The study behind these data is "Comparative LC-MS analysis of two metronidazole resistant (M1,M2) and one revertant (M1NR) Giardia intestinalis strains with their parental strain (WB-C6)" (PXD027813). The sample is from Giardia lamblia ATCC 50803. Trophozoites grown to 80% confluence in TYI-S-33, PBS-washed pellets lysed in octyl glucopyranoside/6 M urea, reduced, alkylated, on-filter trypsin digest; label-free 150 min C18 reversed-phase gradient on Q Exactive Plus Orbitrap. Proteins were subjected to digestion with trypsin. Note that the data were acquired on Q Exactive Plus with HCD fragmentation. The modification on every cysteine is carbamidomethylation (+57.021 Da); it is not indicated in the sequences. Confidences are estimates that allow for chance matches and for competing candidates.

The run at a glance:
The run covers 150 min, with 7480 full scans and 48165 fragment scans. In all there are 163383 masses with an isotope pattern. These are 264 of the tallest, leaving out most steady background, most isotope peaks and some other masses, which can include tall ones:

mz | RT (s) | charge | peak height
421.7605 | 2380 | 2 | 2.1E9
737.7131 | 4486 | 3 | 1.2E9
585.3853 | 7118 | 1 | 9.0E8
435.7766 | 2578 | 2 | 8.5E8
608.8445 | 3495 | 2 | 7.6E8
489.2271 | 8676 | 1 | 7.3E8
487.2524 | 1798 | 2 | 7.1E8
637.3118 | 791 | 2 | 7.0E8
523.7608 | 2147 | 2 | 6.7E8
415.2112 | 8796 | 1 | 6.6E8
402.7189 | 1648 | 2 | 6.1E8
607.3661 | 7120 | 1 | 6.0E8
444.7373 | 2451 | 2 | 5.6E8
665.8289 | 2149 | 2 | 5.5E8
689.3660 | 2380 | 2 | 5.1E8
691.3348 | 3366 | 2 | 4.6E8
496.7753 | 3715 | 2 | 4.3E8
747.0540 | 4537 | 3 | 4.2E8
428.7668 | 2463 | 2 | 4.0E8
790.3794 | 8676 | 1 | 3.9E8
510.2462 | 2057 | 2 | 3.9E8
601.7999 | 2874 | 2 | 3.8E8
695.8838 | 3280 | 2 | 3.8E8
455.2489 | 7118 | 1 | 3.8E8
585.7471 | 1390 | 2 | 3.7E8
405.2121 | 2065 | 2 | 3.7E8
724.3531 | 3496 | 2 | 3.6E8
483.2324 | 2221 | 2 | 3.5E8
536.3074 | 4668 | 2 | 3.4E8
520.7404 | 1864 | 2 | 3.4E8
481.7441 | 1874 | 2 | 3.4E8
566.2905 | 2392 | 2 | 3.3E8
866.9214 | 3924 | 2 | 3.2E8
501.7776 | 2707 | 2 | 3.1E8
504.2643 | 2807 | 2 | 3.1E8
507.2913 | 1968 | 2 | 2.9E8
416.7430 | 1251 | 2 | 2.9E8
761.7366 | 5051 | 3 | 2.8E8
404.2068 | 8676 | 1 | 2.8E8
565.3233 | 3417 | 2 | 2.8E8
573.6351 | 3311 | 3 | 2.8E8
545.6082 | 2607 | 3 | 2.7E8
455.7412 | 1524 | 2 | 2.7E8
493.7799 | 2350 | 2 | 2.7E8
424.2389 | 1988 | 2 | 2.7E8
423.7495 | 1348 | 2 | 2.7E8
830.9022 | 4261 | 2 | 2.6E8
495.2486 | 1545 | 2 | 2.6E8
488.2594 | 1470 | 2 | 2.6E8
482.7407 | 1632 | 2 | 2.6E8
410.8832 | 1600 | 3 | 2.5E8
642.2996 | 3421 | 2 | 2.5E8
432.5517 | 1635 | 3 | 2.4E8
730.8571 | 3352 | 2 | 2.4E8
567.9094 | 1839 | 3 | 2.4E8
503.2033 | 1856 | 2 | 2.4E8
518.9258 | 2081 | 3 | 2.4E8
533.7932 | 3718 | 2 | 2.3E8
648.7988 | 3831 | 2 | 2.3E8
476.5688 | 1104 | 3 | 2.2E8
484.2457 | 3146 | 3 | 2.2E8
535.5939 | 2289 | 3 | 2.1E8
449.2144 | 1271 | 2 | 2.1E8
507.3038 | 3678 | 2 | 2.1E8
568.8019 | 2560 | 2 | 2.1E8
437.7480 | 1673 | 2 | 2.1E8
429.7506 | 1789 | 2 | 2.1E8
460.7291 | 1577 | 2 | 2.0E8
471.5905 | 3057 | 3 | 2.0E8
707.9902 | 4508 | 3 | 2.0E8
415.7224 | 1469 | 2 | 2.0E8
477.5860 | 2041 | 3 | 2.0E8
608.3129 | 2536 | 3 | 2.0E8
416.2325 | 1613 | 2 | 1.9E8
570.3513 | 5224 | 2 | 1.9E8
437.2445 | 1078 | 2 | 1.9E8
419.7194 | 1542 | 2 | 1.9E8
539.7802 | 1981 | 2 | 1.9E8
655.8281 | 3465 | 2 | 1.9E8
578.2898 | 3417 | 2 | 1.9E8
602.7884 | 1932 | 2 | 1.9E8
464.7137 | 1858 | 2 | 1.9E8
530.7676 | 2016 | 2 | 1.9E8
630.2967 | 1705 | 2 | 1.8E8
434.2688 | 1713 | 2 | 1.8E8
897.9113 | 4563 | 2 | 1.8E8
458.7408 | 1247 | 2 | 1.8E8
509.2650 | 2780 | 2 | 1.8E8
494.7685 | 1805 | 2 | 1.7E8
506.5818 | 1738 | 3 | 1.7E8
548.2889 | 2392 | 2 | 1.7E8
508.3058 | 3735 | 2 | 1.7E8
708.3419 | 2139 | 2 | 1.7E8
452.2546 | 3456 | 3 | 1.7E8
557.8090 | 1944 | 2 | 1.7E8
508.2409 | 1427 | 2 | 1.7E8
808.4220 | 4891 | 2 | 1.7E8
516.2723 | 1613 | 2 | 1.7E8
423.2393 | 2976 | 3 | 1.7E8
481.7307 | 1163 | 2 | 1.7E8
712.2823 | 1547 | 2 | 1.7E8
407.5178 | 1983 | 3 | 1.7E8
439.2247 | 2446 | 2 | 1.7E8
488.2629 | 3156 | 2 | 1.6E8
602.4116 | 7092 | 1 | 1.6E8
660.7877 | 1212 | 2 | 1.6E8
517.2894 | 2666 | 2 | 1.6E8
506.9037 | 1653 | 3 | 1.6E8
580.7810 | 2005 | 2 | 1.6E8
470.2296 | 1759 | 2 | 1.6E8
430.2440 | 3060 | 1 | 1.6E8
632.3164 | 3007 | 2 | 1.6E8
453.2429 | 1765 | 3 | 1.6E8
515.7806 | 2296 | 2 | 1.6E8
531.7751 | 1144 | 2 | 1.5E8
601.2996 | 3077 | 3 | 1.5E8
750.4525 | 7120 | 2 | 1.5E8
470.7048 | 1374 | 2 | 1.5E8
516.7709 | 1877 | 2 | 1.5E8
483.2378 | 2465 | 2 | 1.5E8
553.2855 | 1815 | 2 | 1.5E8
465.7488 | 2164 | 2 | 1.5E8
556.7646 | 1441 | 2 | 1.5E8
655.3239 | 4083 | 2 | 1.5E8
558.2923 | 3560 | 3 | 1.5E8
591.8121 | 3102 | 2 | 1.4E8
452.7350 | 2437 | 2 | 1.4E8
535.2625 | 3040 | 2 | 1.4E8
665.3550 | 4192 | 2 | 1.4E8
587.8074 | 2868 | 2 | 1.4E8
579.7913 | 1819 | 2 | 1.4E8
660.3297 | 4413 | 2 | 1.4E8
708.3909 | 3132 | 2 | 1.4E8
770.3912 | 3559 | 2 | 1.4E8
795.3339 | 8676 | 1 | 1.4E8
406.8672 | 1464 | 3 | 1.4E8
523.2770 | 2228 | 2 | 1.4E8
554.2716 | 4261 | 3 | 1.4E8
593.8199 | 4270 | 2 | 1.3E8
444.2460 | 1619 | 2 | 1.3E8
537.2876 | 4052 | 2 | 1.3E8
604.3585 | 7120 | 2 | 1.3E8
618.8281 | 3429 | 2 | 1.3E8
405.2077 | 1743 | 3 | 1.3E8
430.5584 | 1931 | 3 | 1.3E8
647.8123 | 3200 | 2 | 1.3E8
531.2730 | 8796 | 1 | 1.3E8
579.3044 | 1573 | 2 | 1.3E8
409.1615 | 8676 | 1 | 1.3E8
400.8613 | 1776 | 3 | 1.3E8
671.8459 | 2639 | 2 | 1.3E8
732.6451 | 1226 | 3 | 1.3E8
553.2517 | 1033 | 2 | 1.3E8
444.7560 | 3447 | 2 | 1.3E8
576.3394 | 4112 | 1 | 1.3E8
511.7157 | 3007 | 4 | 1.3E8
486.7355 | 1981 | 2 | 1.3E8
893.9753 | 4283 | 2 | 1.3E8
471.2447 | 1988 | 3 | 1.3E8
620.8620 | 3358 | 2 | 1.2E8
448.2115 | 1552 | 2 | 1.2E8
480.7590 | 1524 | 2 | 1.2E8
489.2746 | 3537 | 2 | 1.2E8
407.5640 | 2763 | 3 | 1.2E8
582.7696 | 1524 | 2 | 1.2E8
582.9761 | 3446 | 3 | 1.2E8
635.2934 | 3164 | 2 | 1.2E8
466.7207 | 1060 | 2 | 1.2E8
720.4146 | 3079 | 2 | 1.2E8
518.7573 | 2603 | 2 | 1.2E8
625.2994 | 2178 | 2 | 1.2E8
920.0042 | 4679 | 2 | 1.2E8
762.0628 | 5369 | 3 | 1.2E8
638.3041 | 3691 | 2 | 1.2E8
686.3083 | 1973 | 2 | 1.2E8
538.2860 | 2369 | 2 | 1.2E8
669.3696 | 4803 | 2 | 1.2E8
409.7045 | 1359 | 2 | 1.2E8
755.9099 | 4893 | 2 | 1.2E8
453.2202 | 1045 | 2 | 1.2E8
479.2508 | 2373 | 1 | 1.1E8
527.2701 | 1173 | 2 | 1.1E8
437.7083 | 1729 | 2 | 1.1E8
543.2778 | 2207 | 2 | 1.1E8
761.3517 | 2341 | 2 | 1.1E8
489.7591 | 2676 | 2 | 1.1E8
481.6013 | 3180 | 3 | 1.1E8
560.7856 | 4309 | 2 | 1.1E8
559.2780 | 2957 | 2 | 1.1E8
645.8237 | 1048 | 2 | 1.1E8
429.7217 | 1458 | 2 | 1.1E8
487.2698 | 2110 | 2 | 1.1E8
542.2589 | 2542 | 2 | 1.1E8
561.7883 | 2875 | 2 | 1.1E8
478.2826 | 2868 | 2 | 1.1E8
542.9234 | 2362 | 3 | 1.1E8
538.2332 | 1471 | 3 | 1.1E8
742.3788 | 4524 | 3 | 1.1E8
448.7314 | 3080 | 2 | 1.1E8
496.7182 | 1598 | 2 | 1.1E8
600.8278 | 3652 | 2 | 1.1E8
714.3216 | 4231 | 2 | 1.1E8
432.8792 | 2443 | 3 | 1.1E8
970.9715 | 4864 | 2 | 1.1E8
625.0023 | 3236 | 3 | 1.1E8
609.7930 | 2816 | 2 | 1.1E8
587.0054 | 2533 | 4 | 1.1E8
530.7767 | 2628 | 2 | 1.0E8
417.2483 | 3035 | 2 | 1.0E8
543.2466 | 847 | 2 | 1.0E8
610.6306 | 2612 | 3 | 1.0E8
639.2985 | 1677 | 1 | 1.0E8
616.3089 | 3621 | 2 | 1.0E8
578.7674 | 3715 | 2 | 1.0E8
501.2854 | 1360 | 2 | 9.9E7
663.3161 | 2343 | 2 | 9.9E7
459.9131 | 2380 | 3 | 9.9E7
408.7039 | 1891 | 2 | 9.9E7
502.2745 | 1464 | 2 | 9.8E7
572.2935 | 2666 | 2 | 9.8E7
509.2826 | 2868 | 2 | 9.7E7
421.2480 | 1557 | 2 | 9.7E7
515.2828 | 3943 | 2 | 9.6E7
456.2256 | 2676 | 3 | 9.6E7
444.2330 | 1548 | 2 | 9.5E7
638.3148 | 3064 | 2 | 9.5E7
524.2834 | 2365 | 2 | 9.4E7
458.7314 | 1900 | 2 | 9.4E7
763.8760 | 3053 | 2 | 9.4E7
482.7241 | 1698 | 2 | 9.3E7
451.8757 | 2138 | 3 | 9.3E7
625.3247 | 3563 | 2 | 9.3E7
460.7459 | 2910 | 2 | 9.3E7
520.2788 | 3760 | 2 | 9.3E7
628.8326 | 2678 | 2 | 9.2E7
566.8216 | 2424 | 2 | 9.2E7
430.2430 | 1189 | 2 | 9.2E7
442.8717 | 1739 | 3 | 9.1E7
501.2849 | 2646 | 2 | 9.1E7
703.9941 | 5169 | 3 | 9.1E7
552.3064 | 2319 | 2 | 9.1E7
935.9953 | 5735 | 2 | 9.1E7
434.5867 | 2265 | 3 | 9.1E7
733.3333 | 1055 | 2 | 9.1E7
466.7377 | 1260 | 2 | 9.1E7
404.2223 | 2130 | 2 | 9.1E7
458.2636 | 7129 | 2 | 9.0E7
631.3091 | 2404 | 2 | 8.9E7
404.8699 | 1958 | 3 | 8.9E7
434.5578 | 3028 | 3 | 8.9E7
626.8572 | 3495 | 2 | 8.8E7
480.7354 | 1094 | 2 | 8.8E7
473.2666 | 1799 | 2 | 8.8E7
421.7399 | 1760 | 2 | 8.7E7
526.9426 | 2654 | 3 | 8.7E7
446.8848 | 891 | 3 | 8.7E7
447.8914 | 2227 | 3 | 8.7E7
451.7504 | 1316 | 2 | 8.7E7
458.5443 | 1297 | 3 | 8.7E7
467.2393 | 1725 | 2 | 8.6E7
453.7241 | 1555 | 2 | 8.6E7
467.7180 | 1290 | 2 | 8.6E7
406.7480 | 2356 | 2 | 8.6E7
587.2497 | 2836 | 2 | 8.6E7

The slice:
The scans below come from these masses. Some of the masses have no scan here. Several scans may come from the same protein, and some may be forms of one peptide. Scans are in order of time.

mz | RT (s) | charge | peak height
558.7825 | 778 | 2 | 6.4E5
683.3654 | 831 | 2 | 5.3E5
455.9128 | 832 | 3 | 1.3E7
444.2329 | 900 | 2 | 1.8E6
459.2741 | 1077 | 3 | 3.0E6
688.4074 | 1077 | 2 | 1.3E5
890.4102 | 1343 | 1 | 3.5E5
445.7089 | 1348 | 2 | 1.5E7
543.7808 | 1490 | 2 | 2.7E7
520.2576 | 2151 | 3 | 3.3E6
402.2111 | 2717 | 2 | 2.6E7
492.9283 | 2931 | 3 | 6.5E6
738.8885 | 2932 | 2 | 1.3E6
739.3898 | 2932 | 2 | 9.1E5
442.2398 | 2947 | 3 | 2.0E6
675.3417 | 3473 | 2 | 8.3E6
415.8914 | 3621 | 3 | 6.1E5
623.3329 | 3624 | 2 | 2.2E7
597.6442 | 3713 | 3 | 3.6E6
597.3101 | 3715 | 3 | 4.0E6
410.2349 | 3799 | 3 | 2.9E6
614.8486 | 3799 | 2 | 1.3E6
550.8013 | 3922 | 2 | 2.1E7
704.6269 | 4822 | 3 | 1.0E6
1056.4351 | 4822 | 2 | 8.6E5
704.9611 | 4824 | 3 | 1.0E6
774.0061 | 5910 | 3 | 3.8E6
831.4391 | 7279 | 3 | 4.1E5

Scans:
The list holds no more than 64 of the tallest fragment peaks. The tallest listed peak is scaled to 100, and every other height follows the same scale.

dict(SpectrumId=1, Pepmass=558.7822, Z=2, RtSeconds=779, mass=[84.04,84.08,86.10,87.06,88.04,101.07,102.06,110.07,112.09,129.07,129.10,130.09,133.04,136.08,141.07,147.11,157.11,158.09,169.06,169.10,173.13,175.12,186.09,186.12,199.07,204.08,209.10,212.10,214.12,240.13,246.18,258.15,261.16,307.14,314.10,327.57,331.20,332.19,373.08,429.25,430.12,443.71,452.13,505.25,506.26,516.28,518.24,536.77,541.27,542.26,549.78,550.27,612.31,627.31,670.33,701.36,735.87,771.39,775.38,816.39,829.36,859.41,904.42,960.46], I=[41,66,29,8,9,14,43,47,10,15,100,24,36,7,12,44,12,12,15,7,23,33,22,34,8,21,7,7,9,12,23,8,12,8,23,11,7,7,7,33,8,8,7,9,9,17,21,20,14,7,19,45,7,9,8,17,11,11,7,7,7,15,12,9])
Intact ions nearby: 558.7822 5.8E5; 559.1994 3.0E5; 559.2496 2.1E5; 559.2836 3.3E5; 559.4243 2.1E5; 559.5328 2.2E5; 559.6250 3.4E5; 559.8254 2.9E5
Fragment ions: 175.12 y1 +R | 505.25 y4 +GCL | 859.41 y7 +PQE | 960.46 y8 +T | 612.31 b5 | 829.36 b7 +GC | 157.11 y1-H2O | 158.09 y1-NH3 | 549.78 prec-H2O^2+ | 550.27 prec-NH3^2+ | 84.04 imm(E-H2O) | 86.10 imm(L/I) | 101.07 imm(Q) | 102.06 imm(E) | 112.09 imm(R-NH3) | 133.04 imm(C(cam))
Interpretation: RTPQEGCLR
Probability: 98%
Source protein: Uncharacterized protein (GL50803_0024537, A8BML6)

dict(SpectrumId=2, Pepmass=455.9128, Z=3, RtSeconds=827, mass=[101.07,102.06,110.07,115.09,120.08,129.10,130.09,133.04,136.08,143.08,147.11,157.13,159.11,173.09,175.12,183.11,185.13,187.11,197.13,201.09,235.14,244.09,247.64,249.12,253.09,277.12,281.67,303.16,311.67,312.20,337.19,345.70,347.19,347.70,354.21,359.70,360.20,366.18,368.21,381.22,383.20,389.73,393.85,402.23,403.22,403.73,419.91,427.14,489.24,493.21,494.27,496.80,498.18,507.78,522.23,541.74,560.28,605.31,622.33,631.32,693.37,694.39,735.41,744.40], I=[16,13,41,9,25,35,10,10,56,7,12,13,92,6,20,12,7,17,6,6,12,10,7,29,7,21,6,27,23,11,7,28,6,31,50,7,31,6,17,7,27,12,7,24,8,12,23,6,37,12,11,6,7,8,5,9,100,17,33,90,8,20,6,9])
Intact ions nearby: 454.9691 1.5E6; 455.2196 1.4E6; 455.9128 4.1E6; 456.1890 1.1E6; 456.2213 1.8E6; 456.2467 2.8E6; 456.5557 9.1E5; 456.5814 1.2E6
Fragment ions: 175.12 y1 +R | 360.20 y3 +NA | 489.24 y4 +E | 560.28 y5 +A | 631.32 y6 +A | 744.40 y7 +I | 494.27 b4 | 247.64 b4^2+ | 622.33 b5 +Q | 311.67 b5^2+ | 735.41 b6 +I | 368.21 b6^2+ | 403.73 b7^2+ +A | 605.31 b5-NH3 | 303.16 b5-NH3^2+ | 359.70 b6-NH3^2+ | 366.18 internal LHD | 101.07 imm(Q) | 102.06 imm(E) | 110.07 imm(H)
Interpretation: KLHDQIAAENAR
Probability: 99%
Source protein: Uncharacterized protein (GL50803_0024537, A8BML6)

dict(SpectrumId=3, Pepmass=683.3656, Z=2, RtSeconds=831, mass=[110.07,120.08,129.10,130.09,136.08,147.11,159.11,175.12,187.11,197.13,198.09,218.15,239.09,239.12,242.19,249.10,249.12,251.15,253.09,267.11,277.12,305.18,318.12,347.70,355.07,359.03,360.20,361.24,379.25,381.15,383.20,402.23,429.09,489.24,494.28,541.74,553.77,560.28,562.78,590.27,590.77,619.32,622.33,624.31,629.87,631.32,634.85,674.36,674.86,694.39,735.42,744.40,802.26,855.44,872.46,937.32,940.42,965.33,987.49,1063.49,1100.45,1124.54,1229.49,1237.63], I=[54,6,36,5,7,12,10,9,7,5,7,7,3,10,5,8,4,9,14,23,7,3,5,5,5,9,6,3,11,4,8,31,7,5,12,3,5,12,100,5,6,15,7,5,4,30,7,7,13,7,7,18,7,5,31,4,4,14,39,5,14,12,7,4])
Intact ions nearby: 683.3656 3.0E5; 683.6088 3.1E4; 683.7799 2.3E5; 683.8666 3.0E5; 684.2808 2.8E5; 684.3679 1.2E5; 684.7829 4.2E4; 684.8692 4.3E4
The same neutral mass as scan 2, in a different charge state and at about the same time. The peaks in common include that scan's b5, b6, y1, y3, y4, y5, y6 and y7.
Fragment ions: 175.12 y1 +R | 360.20 y3 +NA | 489.24 y4 +E | 560.28 y5 +A | 631.32 y6 +A | 744.40 y7 +I | 872.46 y8 +Q | 987.49 y9 +D | 1124.54 y10 +H | 562.78 y10^2+ | 1237.63 y11 +L | 619.32 y11^2+ | 242.19 b2 +KL | 379.25 b3 +H | 494.28 b4 +D | 622.33 b5 +Q | 735.42 b6 +I | 855.44 y8-NH3 | 553.77 y10-H2O^2+ | 361.24 b3-H2O | 674.36 prec-H2O^2+ | 251.15 internal LH | 253.09 internal HD | 381.15 internal HDQ | 110.07 imm(H)
Interpretation: KLHDQIAAENAR
Probability: 99%
Source protein: Uncharacterized protein (GL50803_0024537, A8BML6)
Probable co-eluting peptide: HECASCGYPSAK (2+, m/z 683.78): 147.11 y1 | 218.15 y2 | 267.11 b2 | 305.18 y3 | 402.23 y4 | 802.26 b7 | 940.42 y9 | 965.33 b8 | 1100.45 y10 | 1229.49 y11

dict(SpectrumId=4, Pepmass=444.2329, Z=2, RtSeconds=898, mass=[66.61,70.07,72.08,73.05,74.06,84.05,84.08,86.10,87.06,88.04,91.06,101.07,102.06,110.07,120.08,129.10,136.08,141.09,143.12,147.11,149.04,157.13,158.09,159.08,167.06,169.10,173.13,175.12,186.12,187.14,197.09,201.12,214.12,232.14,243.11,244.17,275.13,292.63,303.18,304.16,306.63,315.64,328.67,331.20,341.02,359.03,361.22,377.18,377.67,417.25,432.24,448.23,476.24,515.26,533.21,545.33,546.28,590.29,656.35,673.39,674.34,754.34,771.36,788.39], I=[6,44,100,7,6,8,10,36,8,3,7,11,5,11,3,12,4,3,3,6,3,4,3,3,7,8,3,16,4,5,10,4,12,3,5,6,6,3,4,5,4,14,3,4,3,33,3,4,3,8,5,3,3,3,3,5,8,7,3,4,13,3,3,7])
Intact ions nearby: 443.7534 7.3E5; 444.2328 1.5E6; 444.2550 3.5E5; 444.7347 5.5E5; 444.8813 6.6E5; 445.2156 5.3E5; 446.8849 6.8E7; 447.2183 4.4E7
Fragment ions: 175.12 y1 +R | 304.16 y2 +E | 417.25 y3 +L | 546.28 y4 +E | 674.34 y5 +Q | 788.39 y6 +N | 214.12 b2 +VN | 158.09 y1-NH3 | 328.67 y5-H2O^2+ | 771.36 y6-NH3 | 197.09 b2-NH3 | 186.12 a2 | 243.11 internal NQ | 72.08 imm(V) | 84.05 imm(E-H2O) | 86.10 imm(L/I) | 87.06 imm(N) | 101.07 imm(Q) | 102.06 imm(E)
Interpretation: VNQELER
Probability: 99%
Source protein: Uncharacterized protein (GL50803_0024537, A8BML6)
Probable co-eluting peptide: VNQITSPK (2+, m/z 443.75): 147.11 y1 | 244.17 y2 | 331.20 y3 | 432.24 y4 | 545.33 y5 | 673.39 y6

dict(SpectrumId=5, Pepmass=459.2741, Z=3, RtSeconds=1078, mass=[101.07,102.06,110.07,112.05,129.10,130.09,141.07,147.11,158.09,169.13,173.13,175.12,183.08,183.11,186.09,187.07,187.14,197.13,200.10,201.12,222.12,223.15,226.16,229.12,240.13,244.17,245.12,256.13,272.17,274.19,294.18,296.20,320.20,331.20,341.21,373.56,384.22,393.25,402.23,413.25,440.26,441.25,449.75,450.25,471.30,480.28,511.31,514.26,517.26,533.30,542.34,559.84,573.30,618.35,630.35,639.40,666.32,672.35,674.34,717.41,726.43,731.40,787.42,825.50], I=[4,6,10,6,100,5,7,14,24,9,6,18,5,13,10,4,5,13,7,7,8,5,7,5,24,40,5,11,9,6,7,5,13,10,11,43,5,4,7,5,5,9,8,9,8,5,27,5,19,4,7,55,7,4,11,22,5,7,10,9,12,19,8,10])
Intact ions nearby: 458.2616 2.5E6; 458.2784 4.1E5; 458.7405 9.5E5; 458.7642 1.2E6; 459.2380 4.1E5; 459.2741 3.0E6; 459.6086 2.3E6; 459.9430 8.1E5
Fragment ions: 175.12 y1 +R | 272.17 y2 +P | 471.30 y4 +AK | 542.34 y5 +A | 639.40 y6 +P | 320.20 y6^2+ | 726.43 y7 +S | 825.50 y8 +V | 413.25 y8^2+ | 511.31 y10^2+ +PV | 341.21 y10^3+ | 559.84 y11^2+ +P | 373.56 y11^3+ | 158.09 y1-NH3 | 240.13 b2-H2O | 533.30 b5-H2O | 102.06 a1 | 256.13 internal SPA | 294.18 internal PPV | 296.20 internal PVV | 393.25 internal PPVV | 480.28 internal PPVVS
Interpretation: EKPPVVSPAAKPR
Probability: 99%
Source protein: Uncharacterized protein (GL50803_0024537, A8BML6)

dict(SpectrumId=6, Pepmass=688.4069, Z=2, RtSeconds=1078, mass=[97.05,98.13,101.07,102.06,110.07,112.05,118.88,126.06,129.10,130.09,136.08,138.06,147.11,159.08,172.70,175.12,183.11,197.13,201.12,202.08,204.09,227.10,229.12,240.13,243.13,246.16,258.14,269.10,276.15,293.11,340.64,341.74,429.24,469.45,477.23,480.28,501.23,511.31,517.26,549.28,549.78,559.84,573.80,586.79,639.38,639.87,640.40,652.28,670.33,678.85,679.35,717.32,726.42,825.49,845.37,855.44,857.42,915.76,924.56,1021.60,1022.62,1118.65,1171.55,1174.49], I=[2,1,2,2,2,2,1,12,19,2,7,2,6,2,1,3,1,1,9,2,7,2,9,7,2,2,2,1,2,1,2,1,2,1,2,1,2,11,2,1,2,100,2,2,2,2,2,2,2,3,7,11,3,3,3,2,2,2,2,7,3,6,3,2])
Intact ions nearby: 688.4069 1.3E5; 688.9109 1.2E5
Same neutral mass as scan 5, in a different charge state and at about the same time. Recurring here: that scan's y1, y7, y8, y10^2+ and y11^2+.
Fragment ions: 175.12 y1 +R | 726.42 y7 | 825.49 y8 +V | 924.56 y9 +V | 1021.60 y10 +P | 511.31 y10^2+ | 1118.65 y11 +P | 559.84 y11^2+ | 258.14 b2 +EK | 240.13 b2-H2O | 102.06 a1 | 197.13 internal PV | 480.28 internal PPVVS
Interpretation: EKPPVVSPAAKPR
Probability: 98%
Source protein: Uncharacterized protein (GL50803_0024537, A8BML6)

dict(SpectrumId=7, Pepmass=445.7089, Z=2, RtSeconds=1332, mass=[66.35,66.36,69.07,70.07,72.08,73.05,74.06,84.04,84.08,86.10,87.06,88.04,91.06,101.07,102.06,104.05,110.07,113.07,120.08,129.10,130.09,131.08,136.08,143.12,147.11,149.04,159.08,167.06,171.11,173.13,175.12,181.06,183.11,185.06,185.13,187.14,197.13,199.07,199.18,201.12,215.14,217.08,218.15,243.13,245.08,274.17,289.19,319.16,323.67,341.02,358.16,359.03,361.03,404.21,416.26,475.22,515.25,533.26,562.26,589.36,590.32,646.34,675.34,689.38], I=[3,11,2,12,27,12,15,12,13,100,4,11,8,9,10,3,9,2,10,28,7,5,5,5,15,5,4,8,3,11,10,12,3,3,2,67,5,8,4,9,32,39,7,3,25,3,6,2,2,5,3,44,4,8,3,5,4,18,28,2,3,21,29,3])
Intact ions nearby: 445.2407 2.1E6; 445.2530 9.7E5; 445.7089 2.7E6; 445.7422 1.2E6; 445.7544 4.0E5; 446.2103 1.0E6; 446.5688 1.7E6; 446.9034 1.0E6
Fragment ions: 147.11 y1 +K | 218.15 y2 +A | 289.19 y3 +A | 404.21 y4 +D | 533.26 y5 +E | 646.34 y6 +I | 323.67 y6^2+ | 245.08 b2 +DE | 358.16 b3 +I | 129.10 y1-H2O | 130.09 y1-NH3 | 201.12 y2-NH3 | 515.25 y5-H2O | 88.04 a1 | 217.08 a2 | 84.04 imm(E-H2O) | 84.08 imm(K-NH3) | 86.10 imm(L/I) | 102.06 imm(E)
Interpretation: DEIEDAAK
Probability: 99%
Source protein: Uncharacterized protein (GL50803_0024537, A8BML6)

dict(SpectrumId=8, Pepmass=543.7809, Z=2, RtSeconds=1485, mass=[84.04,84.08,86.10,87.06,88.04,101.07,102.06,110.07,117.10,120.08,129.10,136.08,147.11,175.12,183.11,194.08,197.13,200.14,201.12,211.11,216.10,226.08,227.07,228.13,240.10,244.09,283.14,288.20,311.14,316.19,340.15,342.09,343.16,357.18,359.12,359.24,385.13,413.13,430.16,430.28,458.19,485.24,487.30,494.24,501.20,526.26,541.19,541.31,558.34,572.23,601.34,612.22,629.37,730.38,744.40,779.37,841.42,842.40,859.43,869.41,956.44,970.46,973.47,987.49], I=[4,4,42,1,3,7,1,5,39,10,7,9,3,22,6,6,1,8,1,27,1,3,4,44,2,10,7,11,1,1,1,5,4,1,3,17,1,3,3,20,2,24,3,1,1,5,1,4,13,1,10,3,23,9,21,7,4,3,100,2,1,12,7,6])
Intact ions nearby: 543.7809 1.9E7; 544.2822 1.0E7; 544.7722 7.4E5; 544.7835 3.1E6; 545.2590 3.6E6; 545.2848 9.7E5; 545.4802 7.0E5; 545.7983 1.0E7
Fragment ions: 175.12 y1 +R | 288.20 y2 +I | 359.24 y3 +A | 430.28 y4 +A | 558.34 y5 +Q | 629.37 y6 +A | 744.40 y7 +D | 859.43 y8 +D | 987.49 y9 +Q | 228.13 b2 +VQ | 343.16 b3 +D | 458.19 b4 +D | 541.31 y5-NH3 | 841.42 y8-H2O | 842.40 y8-NH3 | 970.46 y9-NH3 | 485.24 y9-H2O^2+ | 211.11 b2-NH3 | 200.14 a2 | 216.10 internal QD-CO | 244.09 internal QD | 359.12 internal QDD | 430.16 internal QDDA | 84.04 imm(Q-NH3) | 86.10 imm(L/I) | 88.04 imm(D) | 101.07 imm(Q)
Interpretation: VQDDAQAAIR
Probability: 99%
Source protein: Uncharacterized protein (GL50803_0024537, A8BML6)

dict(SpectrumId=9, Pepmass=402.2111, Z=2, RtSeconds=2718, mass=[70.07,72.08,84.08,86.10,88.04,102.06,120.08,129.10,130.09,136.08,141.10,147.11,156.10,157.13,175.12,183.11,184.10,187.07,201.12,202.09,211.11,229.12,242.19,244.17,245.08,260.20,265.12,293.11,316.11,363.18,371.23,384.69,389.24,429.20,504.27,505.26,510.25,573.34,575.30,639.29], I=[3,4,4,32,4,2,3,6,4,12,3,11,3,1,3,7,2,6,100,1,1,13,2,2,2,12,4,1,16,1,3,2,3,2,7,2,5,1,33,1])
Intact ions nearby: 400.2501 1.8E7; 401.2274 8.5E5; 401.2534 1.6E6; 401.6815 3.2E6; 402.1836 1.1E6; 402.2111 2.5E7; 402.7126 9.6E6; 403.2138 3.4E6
Fragment ions: 147.11 y1 +K | 260.20 y2 +I | 389.24 y3 +E | 504.27 y4 +D | 575.30 y5 +A | 229.12 b2 +DL | 129.10 y1-H2O | 130.09 y1-NH3 | 242.19 y2-H2O | 371.23 y3-H2O | 211.11 b2-H2O | 639.29 b6-H2O | 88.04 a1 | 201.12 a2 | 187.07 internal AD | 245.08 internal DE | 316.11 internal ADE | 429.20 internal LADE | 84.08 imm(K-NH3) | 86.10 imm(L/I) | 102.06 imm(E)
Interpretation: DLADEIK
Probability: 99%
Source protein: Uncharacterized protein (GL50803_0024537, A8BML6)

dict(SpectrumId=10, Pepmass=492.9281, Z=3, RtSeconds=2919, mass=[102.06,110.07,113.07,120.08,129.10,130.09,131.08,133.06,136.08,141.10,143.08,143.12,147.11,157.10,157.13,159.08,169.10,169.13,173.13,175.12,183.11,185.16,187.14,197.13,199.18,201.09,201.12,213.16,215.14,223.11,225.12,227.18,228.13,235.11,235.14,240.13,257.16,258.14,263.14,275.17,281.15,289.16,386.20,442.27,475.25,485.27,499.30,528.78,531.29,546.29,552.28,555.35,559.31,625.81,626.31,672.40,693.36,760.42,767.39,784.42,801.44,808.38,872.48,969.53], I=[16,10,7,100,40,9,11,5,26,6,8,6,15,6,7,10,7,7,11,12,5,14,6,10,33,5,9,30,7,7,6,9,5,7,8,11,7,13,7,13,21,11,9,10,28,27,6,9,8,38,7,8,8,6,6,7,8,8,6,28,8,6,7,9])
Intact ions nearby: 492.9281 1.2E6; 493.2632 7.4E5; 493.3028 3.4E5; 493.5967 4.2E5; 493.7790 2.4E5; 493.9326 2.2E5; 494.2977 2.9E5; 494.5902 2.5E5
Fragment ions: 147.11 y1 +K | 275.17 y2 +Q | 475.25 y4 +AE | 546.29 y5 +A | 693.36 y6 +F | 808.38 y7 +D | 442.27 b4 | 555.35 b5 +L | 784.42 b7 +ND | 129.10 y1-H2O | 130.09 y1-NH3 | 257.16 y2-H2O | 258.14 y2-NH3 | 386.20 y3-H2O | 767.39 b7-NH3 | 102.06 imm(E) | 120.08 imm(F)
Interpretation: KLAELNDFAAEQK
Probability: 99%
Source protein: Uncharacterized protein (GL50803_0024537, A8BML6)

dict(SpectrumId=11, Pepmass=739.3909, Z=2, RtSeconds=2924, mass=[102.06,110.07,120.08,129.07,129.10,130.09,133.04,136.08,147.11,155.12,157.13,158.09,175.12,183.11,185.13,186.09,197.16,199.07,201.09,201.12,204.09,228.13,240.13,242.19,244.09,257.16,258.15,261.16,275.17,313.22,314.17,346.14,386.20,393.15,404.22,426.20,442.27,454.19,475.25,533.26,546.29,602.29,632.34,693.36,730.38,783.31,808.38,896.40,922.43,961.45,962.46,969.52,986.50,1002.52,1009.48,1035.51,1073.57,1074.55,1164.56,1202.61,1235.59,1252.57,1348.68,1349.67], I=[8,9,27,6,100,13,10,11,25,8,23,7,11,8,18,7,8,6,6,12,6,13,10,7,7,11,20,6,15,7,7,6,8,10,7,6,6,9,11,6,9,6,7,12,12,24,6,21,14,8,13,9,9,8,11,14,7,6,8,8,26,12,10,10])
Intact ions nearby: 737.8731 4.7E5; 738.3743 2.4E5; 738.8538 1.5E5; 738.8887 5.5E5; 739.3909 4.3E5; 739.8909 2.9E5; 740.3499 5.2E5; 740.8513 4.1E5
Fragment ions: 147.11 y1 +K | 275.17 y2 +Q | 404.22 y3 +E | 475.25 y4 +A | 546.29 y5 +A | 693.36 y6 +F | 808.38 y7 +D | 922.43 y8 +N | 1035.51 y9 +L | 1164.56 y10 +E | 1235.59 y11 +A | 1348.68 y12 +L | 242.19 b2 +KL | 313.22 b3 +A | 442.27 b4 +E | 1002.52 b9 | 1073.57 b10 +A | 1202.61 b11 +E | 129.10 y1-H2O | 130.09 y1-NH3 | 257.16 y2-H2O | 258.15 y2-NH3 | 386.20 y3-H2O | 730.38 prec-NH3^2+ | 314.17 internal LAE | 102.06 imm(E) | 120.08 imm(F) | 1349.67 y12 isotope
Interpretation: KLAELNDFAAEQK isolated at M+1
Probability: 99%
Source protein: Uncharacterized protein (GL50803_0024537, A8BML6)

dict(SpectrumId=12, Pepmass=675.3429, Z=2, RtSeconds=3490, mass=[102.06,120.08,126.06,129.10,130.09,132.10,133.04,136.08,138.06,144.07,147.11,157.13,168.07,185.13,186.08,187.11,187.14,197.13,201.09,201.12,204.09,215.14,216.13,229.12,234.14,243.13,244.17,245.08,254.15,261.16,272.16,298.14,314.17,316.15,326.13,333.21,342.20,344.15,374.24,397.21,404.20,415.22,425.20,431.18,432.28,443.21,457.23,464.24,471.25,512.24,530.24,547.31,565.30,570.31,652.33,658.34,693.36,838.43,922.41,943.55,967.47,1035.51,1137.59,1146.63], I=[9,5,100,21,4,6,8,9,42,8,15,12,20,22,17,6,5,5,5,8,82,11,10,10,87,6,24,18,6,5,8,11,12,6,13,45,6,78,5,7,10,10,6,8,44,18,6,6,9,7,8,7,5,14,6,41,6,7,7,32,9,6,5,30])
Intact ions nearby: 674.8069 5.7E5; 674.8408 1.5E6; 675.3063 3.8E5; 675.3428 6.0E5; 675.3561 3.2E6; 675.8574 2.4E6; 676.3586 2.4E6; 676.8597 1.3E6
Fragment ions: 147.11 y1 +K | 693.36 y6 | 1035.51 y9 +LND | 185.13 b2 +LA | 314.17 b3 +E | 129.10 y1-H2O | 130.09 y1-NH3 | 157.13 a2 | 102.06 imm(E) | 120.08 imm(F)
Interpretation: LAELNDFAAEQK isolated at M+1
Probability: 60%
Not ruled out: IAELNDFAAEQK isolated at M+1 (15%)
Leucine and isoleucine cannot be told apart here.
Source protein: Uncharacterized protein (GL50803_0024537, A8BML6), if the peptide is right

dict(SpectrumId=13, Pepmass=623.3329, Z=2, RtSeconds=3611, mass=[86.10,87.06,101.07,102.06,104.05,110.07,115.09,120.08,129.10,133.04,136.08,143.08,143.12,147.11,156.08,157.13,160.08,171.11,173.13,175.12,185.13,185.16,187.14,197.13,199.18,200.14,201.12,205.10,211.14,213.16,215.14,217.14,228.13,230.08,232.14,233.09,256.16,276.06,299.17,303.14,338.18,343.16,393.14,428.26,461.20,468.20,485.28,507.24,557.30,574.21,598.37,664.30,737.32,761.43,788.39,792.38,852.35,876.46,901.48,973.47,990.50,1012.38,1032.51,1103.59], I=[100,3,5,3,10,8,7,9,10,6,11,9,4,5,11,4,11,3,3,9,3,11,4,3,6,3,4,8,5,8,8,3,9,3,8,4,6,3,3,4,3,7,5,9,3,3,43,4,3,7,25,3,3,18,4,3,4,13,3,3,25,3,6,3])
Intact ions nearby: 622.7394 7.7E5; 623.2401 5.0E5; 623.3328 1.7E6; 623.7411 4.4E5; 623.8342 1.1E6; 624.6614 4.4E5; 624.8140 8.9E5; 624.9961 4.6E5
Fragment ions: 175.12 y1 +R | 232.14 y2 +G | 428.26 y4 +PV | 485.28 y5 +G | 598.37 y6 +I | 761.43 y7 +Y | 876.46 y8 +D | 990.50 y9 +N | 1103.59 y10 +I | 143.08 b2 +AA | 256.16 b3 +I | 973.47 y9-NH3 | 115.09 a2 | 143.12 internal IG-CO | 157.13 internal AI-CO | 171.11 internal IG | 185.13 internal AI | 197.13 internal PV | 200.14 internal IN-CO | 228.13 internal IN | 230.08 internal ND | 299.17 internal AIN | 343.16 internal IND | 393.14 internal NDY | 86.10 imm(L/I) | 87.06 imm(N) | 136.08 imm(Y)
Interpretation: AAINDYIGPVGR
Probability: 99%
Source protein: Uncharacterized protein (GL50803_0024537, A8BML6)

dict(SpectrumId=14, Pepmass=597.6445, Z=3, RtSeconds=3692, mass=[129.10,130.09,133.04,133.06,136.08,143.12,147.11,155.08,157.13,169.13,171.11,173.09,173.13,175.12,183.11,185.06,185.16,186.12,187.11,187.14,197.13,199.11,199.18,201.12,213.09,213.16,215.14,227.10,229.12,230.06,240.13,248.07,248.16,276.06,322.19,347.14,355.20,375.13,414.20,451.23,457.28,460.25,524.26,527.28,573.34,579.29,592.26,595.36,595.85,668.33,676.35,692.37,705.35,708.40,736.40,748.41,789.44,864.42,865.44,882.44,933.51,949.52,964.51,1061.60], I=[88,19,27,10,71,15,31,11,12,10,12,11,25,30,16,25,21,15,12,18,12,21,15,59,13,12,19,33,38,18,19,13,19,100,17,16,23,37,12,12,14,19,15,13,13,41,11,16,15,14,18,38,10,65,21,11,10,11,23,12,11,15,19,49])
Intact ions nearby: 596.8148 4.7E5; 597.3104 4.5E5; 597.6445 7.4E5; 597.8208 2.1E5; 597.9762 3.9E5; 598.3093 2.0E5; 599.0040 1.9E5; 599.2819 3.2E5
Fragment ions: 147.11 y1 +K | 248.16 y2 +T | 1061.60 y9 | 595.36 y10^2+ +K | 708.40 y12^2+ +PE | 276.06 b2 +CD | 375.13 b3 +V | 129.10 y1-H2O | 130.09 y1-NH3 | 133.04 a1 | 248.07 a2 | 347.14 a3 | 355.20 internal PEK
Interpretation: CDVPEKPQNLTFLTK isolated at M+1
Probability: 90%
Source protein: Uncharacterized protein (GL50803_0024537, A8BML6)

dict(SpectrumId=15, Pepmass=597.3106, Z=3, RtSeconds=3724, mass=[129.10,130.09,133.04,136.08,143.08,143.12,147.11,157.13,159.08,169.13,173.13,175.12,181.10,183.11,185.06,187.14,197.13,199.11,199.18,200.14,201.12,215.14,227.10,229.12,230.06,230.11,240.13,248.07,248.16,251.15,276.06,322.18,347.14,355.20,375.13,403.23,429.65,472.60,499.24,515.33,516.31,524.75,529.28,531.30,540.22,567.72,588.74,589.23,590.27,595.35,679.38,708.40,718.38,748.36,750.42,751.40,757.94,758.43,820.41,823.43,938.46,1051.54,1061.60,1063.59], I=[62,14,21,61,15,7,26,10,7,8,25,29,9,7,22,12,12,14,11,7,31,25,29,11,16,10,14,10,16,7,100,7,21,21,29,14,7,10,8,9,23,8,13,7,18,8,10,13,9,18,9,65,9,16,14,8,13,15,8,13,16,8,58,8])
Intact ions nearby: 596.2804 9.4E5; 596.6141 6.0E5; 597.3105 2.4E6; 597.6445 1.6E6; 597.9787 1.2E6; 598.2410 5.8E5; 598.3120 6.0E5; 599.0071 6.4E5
Fragment ions: 147.11 y1 +K | 248.16 y2 +T | 1061.60 y9 | 595.35 y10^2+ +K | 708.40 y12^2+ +PE | 472.60 y12^3+ | 757.94 y13^2+ +V | 276.06 b2 +CD | 375.13 b3 +V | 129.10 y1-H2O | 130.09 y1-NH3 | 133.04 a1 | 248.07 a2 | 347.14 a3 | 355.20 internal PEK
Interpretation: CDVPEKPQNLTFLTK
Probability: 90%
Source protein: Uncharacterized protein (GL50803_0024537, A8BML6)

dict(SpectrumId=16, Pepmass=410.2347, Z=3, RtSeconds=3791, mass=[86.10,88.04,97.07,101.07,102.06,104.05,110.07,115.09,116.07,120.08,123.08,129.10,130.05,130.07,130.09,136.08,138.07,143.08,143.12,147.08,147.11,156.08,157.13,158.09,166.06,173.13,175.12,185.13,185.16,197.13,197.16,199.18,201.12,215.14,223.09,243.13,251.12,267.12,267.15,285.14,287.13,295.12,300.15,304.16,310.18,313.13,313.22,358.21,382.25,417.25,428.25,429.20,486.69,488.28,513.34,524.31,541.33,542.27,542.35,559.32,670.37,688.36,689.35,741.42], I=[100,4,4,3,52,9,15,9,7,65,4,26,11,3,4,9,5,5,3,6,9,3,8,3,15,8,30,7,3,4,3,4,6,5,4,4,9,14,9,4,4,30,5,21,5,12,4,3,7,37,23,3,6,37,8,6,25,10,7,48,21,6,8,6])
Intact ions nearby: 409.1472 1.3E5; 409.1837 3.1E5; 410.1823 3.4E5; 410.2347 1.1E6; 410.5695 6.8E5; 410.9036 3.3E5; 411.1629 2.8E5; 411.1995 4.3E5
Fragment ions: 175.12 y1 +R | 304.16 y2 +E | 417.25 y3 +L | 488.28 y4 +A | 559.32 y5 +A | 688.36 y6 +E | 313.22 b3 +KLA | 428.25 b4 +D | 541.33 b5 +I | 741.42 b7 +EA | 158.09 y1-NH3 | 287.13 y2-NH3 | 524.31 b5-NH3 | 513.34 a5 | 115.09 internal AA-CO | 143.08 internal AA | 157.13 internal LA-CO | 185.13 internal LA | 215.14 internal IE-CO | 243.13 internal IE | 300.15 internal LAD | 429.20 internal ADIE | 86.10 imm(L/I) | 88.04 imm(D) | 102.06 imm(E)
Interpretation: KLADIEAALER
Probability: 99%
Source protein: Uncharacterized protein (GL50803_0024537, A8BML6)

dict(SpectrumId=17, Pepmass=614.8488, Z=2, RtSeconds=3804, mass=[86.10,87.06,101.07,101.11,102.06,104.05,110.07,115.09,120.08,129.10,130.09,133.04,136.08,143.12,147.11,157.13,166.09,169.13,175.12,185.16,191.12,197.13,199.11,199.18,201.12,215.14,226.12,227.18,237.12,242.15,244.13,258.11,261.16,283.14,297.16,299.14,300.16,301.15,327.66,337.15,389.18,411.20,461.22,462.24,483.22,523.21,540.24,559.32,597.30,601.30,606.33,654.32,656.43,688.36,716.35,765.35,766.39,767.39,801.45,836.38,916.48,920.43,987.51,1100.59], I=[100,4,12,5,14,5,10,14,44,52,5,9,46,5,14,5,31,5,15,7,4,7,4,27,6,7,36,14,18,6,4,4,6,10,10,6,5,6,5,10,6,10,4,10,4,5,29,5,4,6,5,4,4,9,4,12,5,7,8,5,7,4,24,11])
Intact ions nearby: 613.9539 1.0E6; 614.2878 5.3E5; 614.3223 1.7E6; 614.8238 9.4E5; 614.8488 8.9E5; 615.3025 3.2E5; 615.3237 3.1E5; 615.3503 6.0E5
Same neutral mass as scan 16, in a different charge state and at about the same time. Recurring here: that scan's y1, y5 and y6.
Fragment ions: 175.12 y1 +R | 559.32 y5 | 688.36 y6 +E | 801.45 y7 +I | 916.48 y8 +D | 987.51 y9 +A | 1100.59 y10 +L | 101.11 a1 | 606.33 prec-NH3^2+ | 86.10 imm(L/I) | 102.06 imm(E)
Interpretation: KLADIEAALER
Probability: 99%
Source protein: Uncharacterized protein (GL50803_0024537, A8BML6)

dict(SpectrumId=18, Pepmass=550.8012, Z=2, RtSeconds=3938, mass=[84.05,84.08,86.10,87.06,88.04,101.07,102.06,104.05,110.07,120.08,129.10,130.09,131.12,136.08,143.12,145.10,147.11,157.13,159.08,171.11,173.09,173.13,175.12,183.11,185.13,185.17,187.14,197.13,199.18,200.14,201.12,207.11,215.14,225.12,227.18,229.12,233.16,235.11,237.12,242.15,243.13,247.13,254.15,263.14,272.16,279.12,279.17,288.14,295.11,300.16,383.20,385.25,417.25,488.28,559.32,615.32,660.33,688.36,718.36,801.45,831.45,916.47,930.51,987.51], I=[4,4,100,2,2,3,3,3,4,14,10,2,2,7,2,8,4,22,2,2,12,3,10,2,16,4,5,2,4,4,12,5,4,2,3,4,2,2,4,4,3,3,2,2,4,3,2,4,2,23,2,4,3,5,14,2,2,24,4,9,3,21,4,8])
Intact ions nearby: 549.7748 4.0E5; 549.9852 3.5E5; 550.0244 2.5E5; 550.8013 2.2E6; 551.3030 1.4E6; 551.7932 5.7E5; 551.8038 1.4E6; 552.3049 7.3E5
Compared with scan 16, this peptide measures about 128.09 Da lighter. Shared peaks include that scan's y1, y3, y4, y5 and y6. Moved by the same mass: that scan's b3 to 185.13 (b2 here), b4 to 300.16 (b3 here).
Fragment ions: 175.12 y1 +R | 417.25 y3 +LE | 488.28 y4 +A | 559.32 y5 +A | 688.36 y6 +E | 801.45 y7 +I | 916.47 y8 +D | 987.51 y9 +A | 185.13 b2 +LA | 300.16 b3 +D | 157.13 a2 | 272.16 a3 | 201.12 internal DI-CO | 215.14 internal IE-CO | 225.12 internal IE-H2O | 229.12 internal DI | 243.13 internal IE | 84.05 imm(E-H2O) | 86.10 imm(L/I) | 88.04 imm(D) | 102.06 imm(E)
Interpretation: LADIEAALER
Probability: 99%
Source protein: Uncharacterized protein (GL50803_0024537, A8BML6)

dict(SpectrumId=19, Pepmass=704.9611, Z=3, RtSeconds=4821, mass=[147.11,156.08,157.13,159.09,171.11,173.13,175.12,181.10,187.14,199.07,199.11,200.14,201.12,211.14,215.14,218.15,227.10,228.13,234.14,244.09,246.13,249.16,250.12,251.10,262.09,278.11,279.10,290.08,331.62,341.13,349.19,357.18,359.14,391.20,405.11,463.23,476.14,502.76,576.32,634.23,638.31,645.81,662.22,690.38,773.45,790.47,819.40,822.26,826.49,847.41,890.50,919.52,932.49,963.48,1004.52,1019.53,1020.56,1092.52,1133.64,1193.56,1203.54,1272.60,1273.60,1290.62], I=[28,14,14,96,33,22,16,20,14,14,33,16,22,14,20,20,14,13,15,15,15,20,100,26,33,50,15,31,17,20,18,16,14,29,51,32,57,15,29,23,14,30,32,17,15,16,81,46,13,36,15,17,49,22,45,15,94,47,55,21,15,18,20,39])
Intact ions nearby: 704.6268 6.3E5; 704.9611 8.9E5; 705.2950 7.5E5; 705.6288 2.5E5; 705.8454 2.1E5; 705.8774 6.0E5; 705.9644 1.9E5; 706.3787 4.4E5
Fragment ions: 147.11 y1 +K | 218.15 y2 +A | 349.19 y3 +M | 463.23 y4 +N | 576.32 y5 +L | 819.40 y7 +NE | 932.49 y8 +I | 1092.52 y9 +C | 1193.56 y10 +T | 1290.62 y11 +P | 645.81 y11^2+ | 290.08 b2 +CE | 405.11 b3 +D | 476.14 b4 +A | 662.22 b5 +W | 822.26 b6 +C | 200.14 y2-H2O | 201.12 y2-NH3 | 1272.60 y11-H2O | 262.09 a2 | 634.23 a5 | 171.11 internal PT-CO | 181.10 internal PT-H2O | 199.11 internal PT | 228.13 internal IN | 244.09 internal NE | 341.13 internal CPT-H2O | 357.18 internal INE | 359.14 internal CPT | 159.09 imm(W) | 1273.60 y11-H2O isotope
Interpretation: CEDAWCPTCINELNMAK isolated at M+1
Probability: 99%
Source protein: Uncharacterized protein (GL50803_0024537, A8BML6)

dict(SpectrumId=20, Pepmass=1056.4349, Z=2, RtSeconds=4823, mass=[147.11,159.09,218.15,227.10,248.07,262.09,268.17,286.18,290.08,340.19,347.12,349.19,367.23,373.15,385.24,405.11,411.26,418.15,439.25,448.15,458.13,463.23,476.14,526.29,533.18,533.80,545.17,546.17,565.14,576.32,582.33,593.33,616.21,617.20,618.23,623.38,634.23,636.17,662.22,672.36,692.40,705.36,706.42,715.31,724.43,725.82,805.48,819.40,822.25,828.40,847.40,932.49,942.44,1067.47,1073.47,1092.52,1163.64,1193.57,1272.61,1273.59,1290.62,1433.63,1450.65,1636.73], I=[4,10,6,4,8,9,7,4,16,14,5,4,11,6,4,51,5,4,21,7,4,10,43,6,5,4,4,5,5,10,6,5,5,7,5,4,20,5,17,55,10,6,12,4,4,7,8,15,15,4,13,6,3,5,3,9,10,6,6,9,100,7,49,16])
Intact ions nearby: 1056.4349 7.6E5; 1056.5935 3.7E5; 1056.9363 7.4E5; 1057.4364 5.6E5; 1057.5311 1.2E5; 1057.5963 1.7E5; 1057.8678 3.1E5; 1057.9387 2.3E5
Fragment ions: 147.11 y1 +K | 218.15 y2 +A | 349.19 y3 +M | 463.23 y4 +N | 576.32 y5 +L | 705.36 y6 +E | 819.40 y7 +N | 932.49 y8 +I | 1092.52 y9 +C | 1193.57 y10 +T | 1290.62 y11 +P | 1450.65 y12 +C | 725.82 y12^2+ | 1636.73 y13 +W | 290.08 b2 +CE | 405.11 b3 +D | 476.14 b4 +A | 662.22 b5 +W | 822.25 b6 +C | 1272.61 y11-H2O | 1273.59 y11-NH3 | 1433.63 y12-NH3 | 458.13 b4-H2O | 262.09 a2 | 448.15 a4 | 634.23 a5 | 347.12 internal WC | 373.15 internal DAW | 418.15 internal AWC | 715.31 internal PTCINE | 159.09 imm(W)
Interpretation: CEDAWCPTCINELNMAK
Probability: 99%
Source protein: Uncharacterized protein (GL50803_0024537, A8BML6)

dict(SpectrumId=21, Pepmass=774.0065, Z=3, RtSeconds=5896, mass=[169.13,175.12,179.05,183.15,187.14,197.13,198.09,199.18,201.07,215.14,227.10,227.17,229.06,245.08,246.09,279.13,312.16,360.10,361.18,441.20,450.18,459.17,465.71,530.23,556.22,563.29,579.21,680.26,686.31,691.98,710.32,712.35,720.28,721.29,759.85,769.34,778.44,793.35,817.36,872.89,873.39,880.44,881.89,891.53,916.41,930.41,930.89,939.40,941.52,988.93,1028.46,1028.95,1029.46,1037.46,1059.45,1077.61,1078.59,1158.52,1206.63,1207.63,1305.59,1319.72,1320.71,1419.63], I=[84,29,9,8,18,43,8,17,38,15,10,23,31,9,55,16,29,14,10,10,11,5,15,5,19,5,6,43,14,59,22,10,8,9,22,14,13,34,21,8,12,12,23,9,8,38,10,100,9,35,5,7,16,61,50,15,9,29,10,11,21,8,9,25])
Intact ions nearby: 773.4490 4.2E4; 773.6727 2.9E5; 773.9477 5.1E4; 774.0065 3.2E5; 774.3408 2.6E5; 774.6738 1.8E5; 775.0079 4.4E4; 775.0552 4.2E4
Fragment ions: 175.12 y1 +R | 450.18 y3 +CD | 579.21 y4 +E | 680.26 y5 +T | 793.35 y6 +L | 930.41 y7 +H | 465.71 y7^2+ | 1059.45 y8 +E | 530.23 y8^2+ | 1158.52 y9 +V | 1305.59 y10 +F | 1419.63 y11 +N | 710.32 y11^2+ | 759.85 y12^2+ +V | 817.36 y13^2+ +D | 881.89 y14^2+ +E | 939.40 y15^2+ +D | 988.93 y16^2+ +V | 1037.46 y17^2+ +P | 691.98 y17^3+ | 246.09 b2 +MN | 872.89 y14-H2O^2+ | 930.89 y15-NH3^2+ | 1028.46 y17-H2O^2+ | 1028.95 y17-NH3^2+ | 229.06 b2-NH3 | 169.13 internal PV-CO | 187.14 internal LT-CO | 197.13 internal PV | 215.14 internal LT | 245.08 internal DE | 312.16 internal PVD | 360.10 internal DED | 441.20 internal PVDE | 459.17 internal VDED | 556.22 internal PVDED | 873.39 y14-H2O^2+ isotope
Interpretation: MNPVDEDVNFVEHLTECDR isolated at M+1
Probability: 99%
Source protein: Uncharacterized protein (GL50803_0024537, A8BML6)

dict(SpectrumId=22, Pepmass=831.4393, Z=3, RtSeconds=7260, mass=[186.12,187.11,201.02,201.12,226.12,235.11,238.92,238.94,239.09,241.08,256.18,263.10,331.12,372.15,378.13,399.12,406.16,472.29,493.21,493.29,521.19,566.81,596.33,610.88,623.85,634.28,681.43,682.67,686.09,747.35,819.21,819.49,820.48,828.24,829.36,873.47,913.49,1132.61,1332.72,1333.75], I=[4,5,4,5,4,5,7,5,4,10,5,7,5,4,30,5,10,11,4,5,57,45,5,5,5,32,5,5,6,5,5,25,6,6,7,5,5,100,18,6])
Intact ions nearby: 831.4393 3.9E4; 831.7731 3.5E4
Fragment ions: 472.29 y4 | 819.49 y7 +PIH | 1132.61 y10 +PSE | 566.81 y10^2+ | 1332.72 y12 +SI | 873.47 y17^2+ | 406.16 b3 +[Acetyl]-TDF | 521.19 b4 +D | 634.28 b5 +I | 747.35 b6 +L | 241.08 b2-H2O | 187.11 internal VS | 201.12 internal SL | 235.11 internal DF-CO | 263.10 internal DF | 378.13 internal DFD
Interpretation: [Acetyl]-TDFDILGSLGVSIPSEPIHPISR
Probability: 90%
Source protein: Uncharacterized protein (GL50803_0024537, A8BML6)

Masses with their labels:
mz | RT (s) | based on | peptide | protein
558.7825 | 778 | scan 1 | RTPQEGCLR | Uncharacterized protein (A8BML6)
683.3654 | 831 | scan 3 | KLHDQIAAENAR | Uncharacterized protein (A8BML6)
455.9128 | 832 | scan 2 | KLHDQIAAENAR | Uncharacterized protein (A8BML6)
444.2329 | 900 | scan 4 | VNQELER | Uncharacterized protein (A8BML6)
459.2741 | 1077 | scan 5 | EKPPVVSPAAKPR | Uncharacterized protein (A8BML6)
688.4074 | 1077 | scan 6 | EKPPVVSPAAKPR | Uncharacterized protein (A8BML6)
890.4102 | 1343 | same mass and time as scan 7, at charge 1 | DEIEDAAK | Uncharacterized protein (A8BML6)
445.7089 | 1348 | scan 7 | DEIEDAAK | Uncharacterized protein (A8BML6)
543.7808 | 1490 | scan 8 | VQDDAQAAIR | Uncharacterized protein (A8BML6)
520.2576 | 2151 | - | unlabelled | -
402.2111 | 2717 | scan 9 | DLADEIK | Uncharacterized protein (A8BML6)
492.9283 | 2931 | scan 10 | KLAELNDFAAEQK | Uncharacterized protein (A8BML6)
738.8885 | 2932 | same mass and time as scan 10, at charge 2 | KLAELNDFAAEQK | Uncharacterized protein (A8BML6)
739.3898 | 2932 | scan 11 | KLAELNDFAAEQK isolated at M+1 | Uncharacterized protein (A8BML6)
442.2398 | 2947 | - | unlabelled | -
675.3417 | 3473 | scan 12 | LAELNDFAAEQK isolated at M+1 (uncertain) | Uncharacterized protein (A8BML6), if the peptide is right
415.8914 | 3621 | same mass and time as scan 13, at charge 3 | AAINDYIGPVGR | Uncharacterized protein (A8BML6)
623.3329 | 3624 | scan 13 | AAINDYIGPVGR | Uncharacterized protein (A8BML6)
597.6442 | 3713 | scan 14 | CDVPEKPQNLTFLTK isolated at M+1 | Uncharacterized protein (A8BML6)
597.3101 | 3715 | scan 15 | CDVPEKPQNLTFLTK | Uncharacterized protein (A8BML6)
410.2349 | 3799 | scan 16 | KLADIEAALER | Uncharacterized protein (A8BML6)
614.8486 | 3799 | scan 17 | KLADIEAALER | Uncharacterized protein (A8BML6)
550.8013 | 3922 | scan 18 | LADIEAALER | Uncharacterized protein (A8BML6)
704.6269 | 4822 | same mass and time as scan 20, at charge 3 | CEDAWCPTCINELNMAK | Uncharacterized protein (A8BML6)
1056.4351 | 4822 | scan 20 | CEDAWCPTCINELNMAK | Uncharacterized protein (A8BML6)
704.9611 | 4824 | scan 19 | CEDAWCPTCINELNMAK isolated at M+1 | Uncharacterized protein (A8BML6)
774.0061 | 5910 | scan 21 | MNPVDEDVNFVEHLTECDR isolated at M+1 | Uncharacterized protein (A8BML6)
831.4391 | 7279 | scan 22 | [Acetyl]-TDFDILGSLGVSIPSEPIHPISR | Uncharacterized protein (A8BML6)

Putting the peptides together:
- Scans 1, 2, 3, 4, 5, 6, 7, 8, 9, 10, 11, 13, 14, 15, 16, 17, 18, 19, 20, 21 and 22: 15 peptides of Uncharacterized protein (GL50803_0024537, A8BML6). These scans cover residues 2-24, 35-47, 70-78, 143-159, 184-194, 200-209, 282-293, 304-316, 339-350, 365-371, 430-436 and 441-482 of its 515 residues. Scan 12 may belong here too.